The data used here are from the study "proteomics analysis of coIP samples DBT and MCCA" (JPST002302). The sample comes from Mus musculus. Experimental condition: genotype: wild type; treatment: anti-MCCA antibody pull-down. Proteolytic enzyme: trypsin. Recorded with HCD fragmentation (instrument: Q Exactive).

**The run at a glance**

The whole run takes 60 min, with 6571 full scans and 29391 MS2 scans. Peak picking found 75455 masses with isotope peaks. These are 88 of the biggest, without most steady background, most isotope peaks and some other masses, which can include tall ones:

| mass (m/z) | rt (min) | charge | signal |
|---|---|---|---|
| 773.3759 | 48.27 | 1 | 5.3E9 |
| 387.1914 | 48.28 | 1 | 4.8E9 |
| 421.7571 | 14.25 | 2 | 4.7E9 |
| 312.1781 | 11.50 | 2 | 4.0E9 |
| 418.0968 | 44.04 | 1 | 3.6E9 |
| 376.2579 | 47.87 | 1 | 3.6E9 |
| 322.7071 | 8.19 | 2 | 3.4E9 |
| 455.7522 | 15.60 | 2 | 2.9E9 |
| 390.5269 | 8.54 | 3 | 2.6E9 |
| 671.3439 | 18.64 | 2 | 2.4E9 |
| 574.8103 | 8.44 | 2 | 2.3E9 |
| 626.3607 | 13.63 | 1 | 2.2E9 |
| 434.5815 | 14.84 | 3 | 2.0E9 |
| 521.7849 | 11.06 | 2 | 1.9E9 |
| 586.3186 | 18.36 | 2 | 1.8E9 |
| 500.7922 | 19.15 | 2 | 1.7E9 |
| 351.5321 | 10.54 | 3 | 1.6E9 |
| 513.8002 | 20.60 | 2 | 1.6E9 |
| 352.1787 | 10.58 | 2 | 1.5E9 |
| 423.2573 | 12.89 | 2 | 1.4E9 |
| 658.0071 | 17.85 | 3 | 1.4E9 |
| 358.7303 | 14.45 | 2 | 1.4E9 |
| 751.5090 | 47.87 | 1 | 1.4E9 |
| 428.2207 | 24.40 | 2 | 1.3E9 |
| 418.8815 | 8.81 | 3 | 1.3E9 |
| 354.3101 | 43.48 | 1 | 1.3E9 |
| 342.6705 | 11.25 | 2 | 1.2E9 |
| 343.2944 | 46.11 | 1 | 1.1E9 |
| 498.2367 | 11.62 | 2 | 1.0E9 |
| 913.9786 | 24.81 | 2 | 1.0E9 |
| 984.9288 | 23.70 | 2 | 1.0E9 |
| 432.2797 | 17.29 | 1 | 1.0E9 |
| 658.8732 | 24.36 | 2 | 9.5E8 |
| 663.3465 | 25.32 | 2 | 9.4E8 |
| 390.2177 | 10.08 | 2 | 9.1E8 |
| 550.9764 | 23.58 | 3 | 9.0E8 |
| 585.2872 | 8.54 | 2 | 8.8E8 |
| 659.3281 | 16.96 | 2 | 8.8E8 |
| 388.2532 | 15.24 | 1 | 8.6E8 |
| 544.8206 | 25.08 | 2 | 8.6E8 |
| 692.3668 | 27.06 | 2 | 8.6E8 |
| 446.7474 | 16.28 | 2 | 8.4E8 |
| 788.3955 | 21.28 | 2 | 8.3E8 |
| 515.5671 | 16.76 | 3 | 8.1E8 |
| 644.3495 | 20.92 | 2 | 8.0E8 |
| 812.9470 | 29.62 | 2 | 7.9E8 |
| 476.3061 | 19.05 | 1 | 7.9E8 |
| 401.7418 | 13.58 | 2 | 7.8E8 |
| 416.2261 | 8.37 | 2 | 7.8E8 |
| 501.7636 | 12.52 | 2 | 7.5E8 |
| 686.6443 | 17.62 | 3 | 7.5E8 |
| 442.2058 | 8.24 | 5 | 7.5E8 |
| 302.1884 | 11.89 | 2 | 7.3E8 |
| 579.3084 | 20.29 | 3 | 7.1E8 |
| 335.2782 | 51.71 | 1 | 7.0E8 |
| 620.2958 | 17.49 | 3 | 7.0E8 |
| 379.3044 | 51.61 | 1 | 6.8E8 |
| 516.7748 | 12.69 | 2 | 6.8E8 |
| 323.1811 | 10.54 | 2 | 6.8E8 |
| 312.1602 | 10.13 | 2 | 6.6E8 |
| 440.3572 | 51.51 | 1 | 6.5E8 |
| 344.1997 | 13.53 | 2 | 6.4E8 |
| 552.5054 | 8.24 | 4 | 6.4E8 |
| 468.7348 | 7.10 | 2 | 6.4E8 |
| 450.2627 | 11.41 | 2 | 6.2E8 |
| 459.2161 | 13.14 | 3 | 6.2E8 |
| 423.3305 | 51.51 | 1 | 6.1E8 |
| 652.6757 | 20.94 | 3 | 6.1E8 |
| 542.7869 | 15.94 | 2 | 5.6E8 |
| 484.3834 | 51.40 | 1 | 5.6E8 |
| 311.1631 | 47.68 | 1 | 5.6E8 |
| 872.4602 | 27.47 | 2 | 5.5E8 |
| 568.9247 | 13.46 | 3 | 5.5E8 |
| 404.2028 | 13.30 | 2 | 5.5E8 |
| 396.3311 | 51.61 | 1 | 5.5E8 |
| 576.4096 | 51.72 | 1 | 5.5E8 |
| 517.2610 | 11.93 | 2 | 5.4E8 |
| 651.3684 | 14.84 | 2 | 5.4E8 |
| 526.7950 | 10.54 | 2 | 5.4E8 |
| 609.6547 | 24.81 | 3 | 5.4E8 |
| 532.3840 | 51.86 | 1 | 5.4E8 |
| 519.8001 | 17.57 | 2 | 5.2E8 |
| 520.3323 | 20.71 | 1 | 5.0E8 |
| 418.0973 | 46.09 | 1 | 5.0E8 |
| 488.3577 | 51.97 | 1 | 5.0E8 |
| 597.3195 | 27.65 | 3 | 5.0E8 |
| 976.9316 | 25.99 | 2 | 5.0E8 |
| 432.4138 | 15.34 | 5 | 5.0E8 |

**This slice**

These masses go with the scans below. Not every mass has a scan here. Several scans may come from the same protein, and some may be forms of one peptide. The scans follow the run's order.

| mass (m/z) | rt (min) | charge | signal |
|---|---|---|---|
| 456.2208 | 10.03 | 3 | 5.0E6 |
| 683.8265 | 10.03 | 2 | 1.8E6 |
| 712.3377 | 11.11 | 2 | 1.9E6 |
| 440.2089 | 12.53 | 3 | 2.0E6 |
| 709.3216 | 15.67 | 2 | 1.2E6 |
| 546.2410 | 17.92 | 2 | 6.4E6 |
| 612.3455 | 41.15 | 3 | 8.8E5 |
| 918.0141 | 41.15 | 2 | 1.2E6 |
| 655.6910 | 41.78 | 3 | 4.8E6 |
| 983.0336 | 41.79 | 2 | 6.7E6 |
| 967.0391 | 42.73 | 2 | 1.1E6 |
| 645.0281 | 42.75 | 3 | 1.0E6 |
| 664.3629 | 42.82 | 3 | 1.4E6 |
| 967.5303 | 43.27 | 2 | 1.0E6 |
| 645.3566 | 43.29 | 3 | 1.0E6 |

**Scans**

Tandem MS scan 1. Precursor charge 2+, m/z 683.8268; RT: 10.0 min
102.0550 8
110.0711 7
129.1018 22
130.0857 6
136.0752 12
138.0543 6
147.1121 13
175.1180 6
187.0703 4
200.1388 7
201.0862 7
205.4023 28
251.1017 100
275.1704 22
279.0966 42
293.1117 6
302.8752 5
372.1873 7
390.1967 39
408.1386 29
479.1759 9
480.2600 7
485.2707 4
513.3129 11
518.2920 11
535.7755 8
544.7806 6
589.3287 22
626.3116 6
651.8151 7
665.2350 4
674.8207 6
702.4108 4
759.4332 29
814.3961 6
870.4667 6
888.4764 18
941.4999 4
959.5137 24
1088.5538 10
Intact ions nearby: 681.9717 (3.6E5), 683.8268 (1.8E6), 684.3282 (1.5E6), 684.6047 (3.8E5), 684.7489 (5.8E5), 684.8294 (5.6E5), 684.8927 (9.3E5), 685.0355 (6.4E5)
Annotated peaks:
102.0550: E immonium
129.1018: y(1)-18
130.0857: y(1)-17
136.0752: Y immonium
147.1121: y(1)
187.0703: EG internal
200.1388: y(2)-18
201.0862: EA internal
251.1017: a(2)
275.1704: y(3)
279.0966: b(2)
293.1117: YE internal
372.1873: y(4)-18
390.1967: y(4)
408.1386: b(3)
479.1759: b(4)
480.2600: y(10)^2+
518.2920: y(5)
535.7755: y(11)-18^2+
544.7806: y(11)^2+
589.3287: y(6)
626.3116: y(12)^2+
665.2350: b(6)
674.8207: p-18^2+
702.4108: y(7)
759.4332: y(8)
870.4667: y(9)-18
888.4764: y(9)
941.4999: y(10)-18
959.5137: y(10)
1088.5538: y(11)
Ranked matches:
  DYEAEGIAKDGAK | 0.99

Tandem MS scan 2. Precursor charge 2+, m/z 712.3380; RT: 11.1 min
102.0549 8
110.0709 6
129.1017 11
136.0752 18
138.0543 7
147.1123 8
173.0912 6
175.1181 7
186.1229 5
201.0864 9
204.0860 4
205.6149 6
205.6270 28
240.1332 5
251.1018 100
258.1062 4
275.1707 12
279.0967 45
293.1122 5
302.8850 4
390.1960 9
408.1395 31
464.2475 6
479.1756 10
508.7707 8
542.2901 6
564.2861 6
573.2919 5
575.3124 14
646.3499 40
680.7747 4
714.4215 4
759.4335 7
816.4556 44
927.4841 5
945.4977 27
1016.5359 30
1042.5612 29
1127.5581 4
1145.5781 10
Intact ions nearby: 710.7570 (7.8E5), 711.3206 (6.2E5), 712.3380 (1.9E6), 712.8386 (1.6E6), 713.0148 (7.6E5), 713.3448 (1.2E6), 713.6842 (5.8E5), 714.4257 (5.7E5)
Against scan 1, the neutral mass is about 57.02 Da heavier. The peaks in common include scan 1's b(2), b(3), b(4), y(1), y(3) and y(4). Moved by the same mass: scan 1's y(5) to 575.3124, y(6) to 646.3499, y(7) to 759.4335, y(8) to 816.4556, y(9) to 945.4977.
Annotated peaks:
102.0549: E immonium
129.1017: y(1)-18
136.0752: Y immonium
147.1123: y(1)
173.0912: EA-28 internal
201.0864: EA internal
251.1018: a(2)
258.1062: AEG internal
275.1707: y(3)
279.0967: b(2)
293.1122: YE internal
390.1960: y(4)
408.1395: b(3)
464.2475: y(9)-18^2+
479.1756: b(4)
508.7707: y(10)^2+
564.2861: y(11)-18^2+
573.2919: y(11)^2+
575.3124: y(5)
646.3499: y(6)
759.4335: y(7)
816.4556: y(8)
927.4841: y(9)-18
945.4977: y(9)
1016.5359: y(10)
1127.5581: y(11)-18
1145.5781: y(11)
Ranked matches:
  DYEAEGIAK[+57.0215]DGAK | 0.75
  another sequence or form | 0.25

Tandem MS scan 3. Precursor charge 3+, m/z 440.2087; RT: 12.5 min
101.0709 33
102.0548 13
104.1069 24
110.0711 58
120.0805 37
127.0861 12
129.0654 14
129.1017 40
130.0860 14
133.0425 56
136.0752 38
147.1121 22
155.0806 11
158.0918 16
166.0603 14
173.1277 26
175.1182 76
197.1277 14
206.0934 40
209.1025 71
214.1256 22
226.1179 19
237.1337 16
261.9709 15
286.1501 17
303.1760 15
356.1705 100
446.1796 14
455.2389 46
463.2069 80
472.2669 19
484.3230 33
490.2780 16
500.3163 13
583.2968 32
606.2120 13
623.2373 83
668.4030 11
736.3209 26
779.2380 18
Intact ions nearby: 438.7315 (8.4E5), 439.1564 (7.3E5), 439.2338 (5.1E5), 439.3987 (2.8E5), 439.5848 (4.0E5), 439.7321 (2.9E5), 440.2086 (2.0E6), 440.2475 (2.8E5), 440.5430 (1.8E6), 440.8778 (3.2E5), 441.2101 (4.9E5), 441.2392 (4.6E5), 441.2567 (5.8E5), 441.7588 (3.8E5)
Annotated peaks:
101.0709: Q immonium
110.0711: H immonium
120.0805: F immonium
133.0425: C(cam) immonium
158.0918: y(1)-17
175.1182: y(1)
209.1025: b(2)
286.1501: y(2)-17
303.1760: y(2)
356.1705: b(3)
446.1796: y(3)-17
455.2389: b(4)
463.2069: y(3)
583.2968: b(5)
606.2120: y(4)-17
623.2373: y(4)
736.3209: y(5)
Ranked matches:
  AHFVQLC[+57.0215]C[+57.0215]QR | 0.99

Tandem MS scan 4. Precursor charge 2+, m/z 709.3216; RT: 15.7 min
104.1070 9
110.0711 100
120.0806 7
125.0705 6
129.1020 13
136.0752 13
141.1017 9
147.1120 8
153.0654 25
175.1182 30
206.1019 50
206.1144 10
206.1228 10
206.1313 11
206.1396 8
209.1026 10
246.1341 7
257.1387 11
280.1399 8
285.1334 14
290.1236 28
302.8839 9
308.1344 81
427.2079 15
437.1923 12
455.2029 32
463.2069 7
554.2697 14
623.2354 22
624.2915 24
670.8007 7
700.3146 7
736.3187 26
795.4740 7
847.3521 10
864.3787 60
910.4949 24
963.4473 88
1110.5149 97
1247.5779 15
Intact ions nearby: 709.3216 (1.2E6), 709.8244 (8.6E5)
Against scan 3, this peptide measures about 99.02 Da heavier. Shared peaks include scan 3's y(1), y(3), y(4) and y(5). Moved by the same mass: that scan's b(2) to 308.1344 (b(3) here), b(3) to 455.2029 (b(4) here), b(4) to 554.2697 (b(5) here).
Annotated peaks:
110.0711: H immonium
120.0806: F immonium
153.0654: b(2)-18
175.1182: y(1)
209.1026: AH internal
257.1387: HF-28 internal
280.1399: a(3)
285.1334: HF internal
290.1236: b(3)-18
308.1344: b(3)
427.2079: a(4)
437.1923: b(4)-18
455.2029: b(4)
463.2069: y(3)
554.2697: b(5)
623.2354: y(4)
624.2915: y(9)^2+
700.3146: p-18^2+
736.3187: y(5)
847.3521: y(6)-17
864.3787: y(6)
963.4473: y(7)
1110.5149: y(8)
1247.5779: y(9)
Ranked matches:
  [+42.0106]-GAHFVQLC[+57.0215]C[+57.0215]QR | 0.85
  another sequence or form | 0.15

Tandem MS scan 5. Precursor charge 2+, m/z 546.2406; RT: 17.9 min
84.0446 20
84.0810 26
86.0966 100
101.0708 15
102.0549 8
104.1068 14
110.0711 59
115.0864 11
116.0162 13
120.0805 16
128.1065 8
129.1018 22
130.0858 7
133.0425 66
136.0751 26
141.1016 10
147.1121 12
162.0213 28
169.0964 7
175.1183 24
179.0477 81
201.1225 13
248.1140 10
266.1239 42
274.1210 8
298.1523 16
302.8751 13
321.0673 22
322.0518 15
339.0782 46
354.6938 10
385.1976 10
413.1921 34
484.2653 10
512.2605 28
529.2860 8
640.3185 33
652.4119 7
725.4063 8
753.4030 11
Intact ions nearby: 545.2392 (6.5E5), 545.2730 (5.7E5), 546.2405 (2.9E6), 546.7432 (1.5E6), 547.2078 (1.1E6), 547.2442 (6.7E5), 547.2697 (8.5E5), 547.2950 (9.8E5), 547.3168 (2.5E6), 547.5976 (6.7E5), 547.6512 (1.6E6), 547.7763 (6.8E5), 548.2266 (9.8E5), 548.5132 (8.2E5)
Annotated peaks:
84.0446: Q-17 immonium
86.0966: L/I immonium
101.0708: a(2)
110.0711: H immonium
120.0805: F immonium
133.0425: C(cam) immonium
179.0477: y(1)
248.1140: b(3)-18
266.1239: b(3)
274.1210: LC[+57.0215] internal
321.0673: y(2)-18
339.0782: y(2)
385.1976: a(4)
413.1921: b(4)
484.2653: a(5)
512.2605: b(5)
640.3185: b(6)
725.4063: a(7)
753.4030: b(7)
Ranked matches:
  GAHFVQLC[+57.0215]C[+57.0215] | 0.99

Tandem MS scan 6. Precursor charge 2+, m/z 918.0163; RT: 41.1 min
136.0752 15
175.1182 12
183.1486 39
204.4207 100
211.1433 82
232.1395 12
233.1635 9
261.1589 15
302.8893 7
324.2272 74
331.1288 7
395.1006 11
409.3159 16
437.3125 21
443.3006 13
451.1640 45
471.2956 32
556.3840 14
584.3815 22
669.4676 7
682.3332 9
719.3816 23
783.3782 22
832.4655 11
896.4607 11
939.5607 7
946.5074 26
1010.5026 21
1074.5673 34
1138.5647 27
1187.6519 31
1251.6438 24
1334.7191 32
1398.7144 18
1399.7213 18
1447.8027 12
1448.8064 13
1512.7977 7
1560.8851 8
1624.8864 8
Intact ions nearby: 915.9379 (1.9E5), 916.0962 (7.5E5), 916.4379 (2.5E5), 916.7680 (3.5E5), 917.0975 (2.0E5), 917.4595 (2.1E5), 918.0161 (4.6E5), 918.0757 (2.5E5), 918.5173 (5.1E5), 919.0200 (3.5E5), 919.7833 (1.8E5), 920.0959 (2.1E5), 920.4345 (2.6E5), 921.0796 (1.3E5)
Annotated peaks:
175.1182: y(1)
183.1486: a(2)
211.1433: b(2)
232.1395: y(2)
233.1635: LF-28 internal
261.1589: LF internal
324.2272: b(3)
409.3159: a(4)
437.3125: b(4)
471.2956: PLLF internal
556.3840: a(5)
584.3815: b(5)
682.3332: y(6)
719.3816: y(7)-64
783.3782: y(7)
832.4655: y(8)-64
896.4607: y(8)
939.5607: b(8)
946.5074: y(9)-64
1010.5026: y(9)
1074.5673: y(10)-64
1138.5647: y(10)
1187.6519: y(11)-64
1251.6438: y(11)
1334.7191: y(12)-64
1398.7144: y(12)
1399.7213: y(12) 13C
1447.8027: y(13)-64
1448.8064: y(13)-64 13C
1560.8851: y(14)-64
1624.8864: y(14)
Ranked matches:
  IPLLFLQNITGFM[+15.9949]VGR | 0.99

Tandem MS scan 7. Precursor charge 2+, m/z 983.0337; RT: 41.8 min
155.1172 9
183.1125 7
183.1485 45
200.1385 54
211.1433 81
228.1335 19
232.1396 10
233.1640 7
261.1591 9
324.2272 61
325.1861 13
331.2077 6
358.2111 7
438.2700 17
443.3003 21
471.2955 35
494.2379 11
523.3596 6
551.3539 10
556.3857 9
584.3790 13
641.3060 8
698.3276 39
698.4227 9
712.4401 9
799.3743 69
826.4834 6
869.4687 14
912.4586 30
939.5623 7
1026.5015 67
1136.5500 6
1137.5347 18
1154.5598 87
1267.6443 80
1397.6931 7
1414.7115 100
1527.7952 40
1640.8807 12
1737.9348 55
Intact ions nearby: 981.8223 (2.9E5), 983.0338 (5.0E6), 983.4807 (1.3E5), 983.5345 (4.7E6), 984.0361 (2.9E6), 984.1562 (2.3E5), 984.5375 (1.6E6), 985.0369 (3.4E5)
Annotated peaks:
183.1485: IP-28 internal
200.1385: a(2)
211.1433: IP internal
228.1335: b(2)
232.1396: y(2)
233.1640: LF-28 internal
261.1591: LF internal
324.2272: IPL internal
325.1861: b(3)
331.2077: y(3)
438.2700: b(4)
471.2955: PLLF internal
494.2379: y(4)
523.3596: a(5)
551.3539: b(5)
584.3790: PLLFL internal
641.3060: y(5)
698.3276: y(6)
698.4227: b(6)
712.4401: PLLFLQ internal
799.3743: y(7)
869.4687: y(15)^2+
912.4586: y(8)
939.5623: b(8)
1026.5015: y(9)
1136.5500: y(10)-18
1137.5347: y(10)-17
1154.5598: y(10)
1267.6443: y(11)
1397.6931: y(12)-17
1414.7115: y(12)
1527.7952: y(13)
1640.8807: y(14)
1737.9348: y(15)
Ranked matches:
  NIPLLFLQNITGFM[+31.9898]VGR | 0.90

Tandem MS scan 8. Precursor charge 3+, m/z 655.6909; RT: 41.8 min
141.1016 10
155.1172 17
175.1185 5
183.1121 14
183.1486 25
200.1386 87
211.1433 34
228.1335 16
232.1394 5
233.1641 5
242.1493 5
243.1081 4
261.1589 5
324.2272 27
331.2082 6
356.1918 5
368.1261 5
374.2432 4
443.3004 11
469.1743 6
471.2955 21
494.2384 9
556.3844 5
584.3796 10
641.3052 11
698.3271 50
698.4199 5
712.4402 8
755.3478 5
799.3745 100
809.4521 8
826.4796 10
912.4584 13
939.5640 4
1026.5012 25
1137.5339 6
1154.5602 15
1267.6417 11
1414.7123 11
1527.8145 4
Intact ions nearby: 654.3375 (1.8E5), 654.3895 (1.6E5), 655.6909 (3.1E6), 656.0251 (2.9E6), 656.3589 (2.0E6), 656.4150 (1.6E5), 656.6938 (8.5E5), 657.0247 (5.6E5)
Same neutral mass as scan 7, at another charge and at about the same time. The peaks in common include scan 7's y(5), y(6), y(7), y(8), y(9), y(10), y(11) and y(12).
Annotated peaks:
175.1185: y(1)
183.1486: IP-28 internal
200.1386: a(2)
211.1433: IP internal
228.1335: b(2)
232.1394: y(2)
233.1641: LF-28 internal
242.1493: LQ internal
243.1081: QN internal
261.1589: LF internal
324.2272: IPL internal
331.2082: y(3)
356.1918: LQN internal
368.1261: GFM[+31.9898] internal
374.2432: LLF internal
469.1743: TGFM[+31.9898] internal
471.2955: PLLF internal
494.2384: y(4)
584.3796: PLLFL internal
641.3052: y(5)
698.3271: y(6)
698.4199: b(6)
712.4402: PLLFLQ internal
799.3745: y(7)
912.4584: y(8)
939.5640: b(8)
1026.5012: y(9)
1137.5339: y(10)-17
1154.5602: y(10)
1267.6417: y(11)
1414.7123: y(12)
Ranked matches:
  NIPLLFLQNITGFM[+31.9898]VGR | 0.90

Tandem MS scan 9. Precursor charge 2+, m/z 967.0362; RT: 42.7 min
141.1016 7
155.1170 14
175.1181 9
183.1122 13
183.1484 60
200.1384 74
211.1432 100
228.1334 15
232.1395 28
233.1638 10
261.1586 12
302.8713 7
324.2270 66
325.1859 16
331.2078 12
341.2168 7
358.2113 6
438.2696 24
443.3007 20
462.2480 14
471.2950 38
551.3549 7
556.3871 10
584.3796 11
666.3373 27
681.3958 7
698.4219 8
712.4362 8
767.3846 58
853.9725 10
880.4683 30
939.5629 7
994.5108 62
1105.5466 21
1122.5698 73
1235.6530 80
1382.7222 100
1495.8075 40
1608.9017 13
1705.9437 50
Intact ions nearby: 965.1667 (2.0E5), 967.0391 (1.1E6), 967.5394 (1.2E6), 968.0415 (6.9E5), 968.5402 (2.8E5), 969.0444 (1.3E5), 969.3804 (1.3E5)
Compared with scan 8, this peptide measures about 31.99 Da lighter. Recurring here: scan 8's b(2), b(6), b(8), y(1), y(2) and y(3). Shifted by that mass: that scan's y(4) to 462.2480, y(6) to 666.3373, y(7) to 767.3846, y(8) to 880.4683, y(9) to 994.5108.
Annotated peaks:
175.1181: y(1)
183.1484: IP-28 internal
200.1384: a(2)
211.1432: IP internal
228.1334: b(2)
232.1395: y(2)
233.1638: LF-28 internal
261.1586: LF internal
324.2270: IPL internal
325.1859: b(3)
331.2078: y(3)
438.2696: b(4)
462.2480: y(4)
471.2950: PLLF internal
551.3549: b(5)
584.3796: PLLFL internal
666.3373: y(6)
681.3958: b(6)-17
698.4219: b(6)
712.4362: PLLFLQ internal
767.3846: y(7)
880.4683: y(8)
939.5629: b(8)
994.5108: y(9)
1105.5466: y(10)-17
1122.5698: y(10)
1235.6530: y(11)
1382.7222: y(12)
1495.8075: y(13)
1608.9017: y(14)
1705.9437: y(15)
Ranked matches:
  NIPLLFLQNITGFMVGR | 0.99

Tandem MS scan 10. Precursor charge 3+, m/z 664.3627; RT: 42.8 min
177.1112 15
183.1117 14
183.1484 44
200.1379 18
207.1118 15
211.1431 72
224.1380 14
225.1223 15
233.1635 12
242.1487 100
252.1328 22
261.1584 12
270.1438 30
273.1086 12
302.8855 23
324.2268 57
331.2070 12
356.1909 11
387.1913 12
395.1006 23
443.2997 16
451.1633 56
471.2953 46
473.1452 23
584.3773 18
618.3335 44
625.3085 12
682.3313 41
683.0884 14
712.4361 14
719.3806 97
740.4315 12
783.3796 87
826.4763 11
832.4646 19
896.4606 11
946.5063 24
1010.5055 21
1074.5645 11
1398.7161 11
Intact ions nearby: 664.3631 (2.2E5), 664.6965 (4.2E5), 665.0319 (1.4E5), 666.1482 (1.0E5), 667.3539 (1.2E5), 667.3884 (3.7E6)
Against scan 6, this peptide measures about 156.05 Da heavier. Recurring here: that scan's y(6), y(7), y(8), y(9) and y(12). Shifted by that mass: that scan's b(5) to 740.4315 (b(6) here).
Annotated peaks:
242.1487: a(2)
252.1328: b(2)-18
270.1438: b(2)
324.2268: IPL internal
331.2070: y(3)
356.1909: LQN internal
471.2953: PLLF internal
584.3773: PLLFL internal
618.3335: y(6)-64
625.3085: y(5)
682.3313: y(6)
712.4361: a(6)
719.3806: y(7)-64
740.4315: b(6)
783.3796: y(7)
832.4646: y(8)-64
896.4606: y(8)
946.5063: y(9)-64
1010.5055: y(9)
1074.5645: y(10)-64
1398.7161: y(12)
Ranked matches:
  [+42.0106]-NIPLLFLQNITGFM[+15.9949]VGR | 0.75
  another sequence or form | 0.25

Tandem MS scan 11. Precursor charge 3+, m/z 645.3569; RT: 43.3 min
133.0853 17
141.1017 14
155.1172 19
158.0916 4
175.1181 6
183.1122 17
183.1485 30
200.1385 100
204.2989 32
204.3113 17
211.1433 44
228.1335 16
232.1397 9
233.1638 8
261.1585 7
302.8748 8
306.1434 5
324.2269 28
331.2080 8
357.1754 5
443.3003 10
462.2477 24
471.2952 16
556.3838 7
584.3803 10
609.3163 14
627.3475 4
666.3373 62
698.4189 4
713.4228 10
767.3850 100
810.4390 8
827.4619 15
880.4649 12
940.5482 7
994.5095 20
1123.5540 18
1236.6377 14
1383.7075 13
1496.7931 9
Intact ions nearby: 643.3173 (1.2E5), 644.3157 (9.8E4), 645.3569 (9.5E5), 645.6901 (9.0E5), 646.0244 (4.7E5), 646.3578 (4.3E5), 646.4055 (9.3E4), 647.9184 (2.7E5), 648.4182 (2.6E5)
Relative to scan 9, this peptide measures about 0.99 Da heavier. Shared peaks include scan 9's y(1), y(2), y(3), y(4), y(6), y(7), y(8) and y(9). Shifted by that mass: scan 9's b(8) to 940.5482, y(10) to 1123.5540, y(11) to 1236.6377, y(12) to 1383.7075, y(13) to 1496.7931.
Annotated peaks:
158.0916: y(1)-17
175.1181: y(1)
183.1485: IP-28 internal
200.1385: a(2)
211.1433: IP internal
228.1335: b(2)
232.1397: y(2)
233.1638: LF-28 internal
261.1585: LF internal
306.1434: TGF internal
324.2269: IPL internal
331.2080: y(3)
357.1754: LQ[+0.9840]N internal
462.2477: y(4)
471.2952: PLLF internal
584.3803: PLLFL internal
609.3163: y(5)
666.3373: y(6)
698.4189: b(6)
713.4228: PLLFLQ[+0.9840] internal
767.3850: y(7)
880.4649: y(8)
940.5482: b(8)
994.5095: y(9)
1123.5540: y(10)
1236.6377: y(11)
1383.7075: y(12)
1496.7931: y(13)
Ranked matches:
  NIPLLFLQ[+0.9840]NITGFMVGR | 0.99

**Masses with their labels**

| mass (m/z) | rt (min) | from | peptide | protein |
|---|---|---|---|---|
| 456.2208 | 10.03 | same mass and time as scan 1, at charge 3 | DYEAEGIAKDGAK | Mccc2 |
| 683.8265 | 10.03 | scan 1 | DYEAEGIAKDGAK | Mccc2 |
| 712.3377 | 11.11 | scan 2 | DYEAEGIAK[+57.0215]DGAK (uncertain) | Mccc2, if the peptide is right |
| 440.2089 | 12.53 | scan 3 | AHFVQLC[+57.0215]C[+57.0215]QR | Mccc2 |
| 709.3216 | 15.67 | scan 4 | [+42.0106]-GAHFVQLC[+57.0215]C[+57.0215]QR | Mccc2 |
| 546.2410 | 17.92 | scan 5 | GAHFVQLC[+57.0215]C[+57.0215] | Mccc2 |
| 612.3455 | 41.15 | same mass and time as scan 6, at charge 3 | IPLLFLQNITGFM[+15.9949]VGR | Mccc2 |
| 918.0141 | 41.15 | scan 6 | IPLLFLQNITGFM[+15.9949]VGR | Mccc2 |
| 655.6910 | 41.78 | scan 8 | NIPLLFLQNITGFM[+31.9898]VGR | Mccc2 |
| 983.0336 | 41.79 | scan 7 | NIPLLFLQNITGFM[+31.9898]VGR | Mccc2 |
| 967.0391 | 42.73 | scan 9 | NIPLLFLQNITGFMVGR | Mccc2 |
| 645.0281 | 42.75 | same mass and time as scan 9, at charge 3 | NIPLLFLQNITGFMVGR | Mccc2 |
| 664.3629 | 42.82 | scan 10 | [+42.0106]-NIPLLFLQNITGFM[+15.9949]VGR (uncertain) | Mccc2, if the peptide is right |
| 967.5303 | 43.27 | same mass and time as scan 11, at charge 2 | NIPLLFLQ[+0.9840]NITGFMVGR | Mccc2 |
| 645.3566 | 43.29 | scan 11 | NIPLLFLQ[+0.9840]NITGFMVGR | Mccc2 |

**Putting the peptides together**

- Scans 1, 3, 4, 5, 6, 7, 8, 9 and 11: 6 peptides of Methylcrotonoyl-CoA carboxylase beta chain, mitochondrial (Mccc2, Q3ULD5). These scans cover residues 384-424 of its 563 residues. Scans 2 and 10 may belong here too.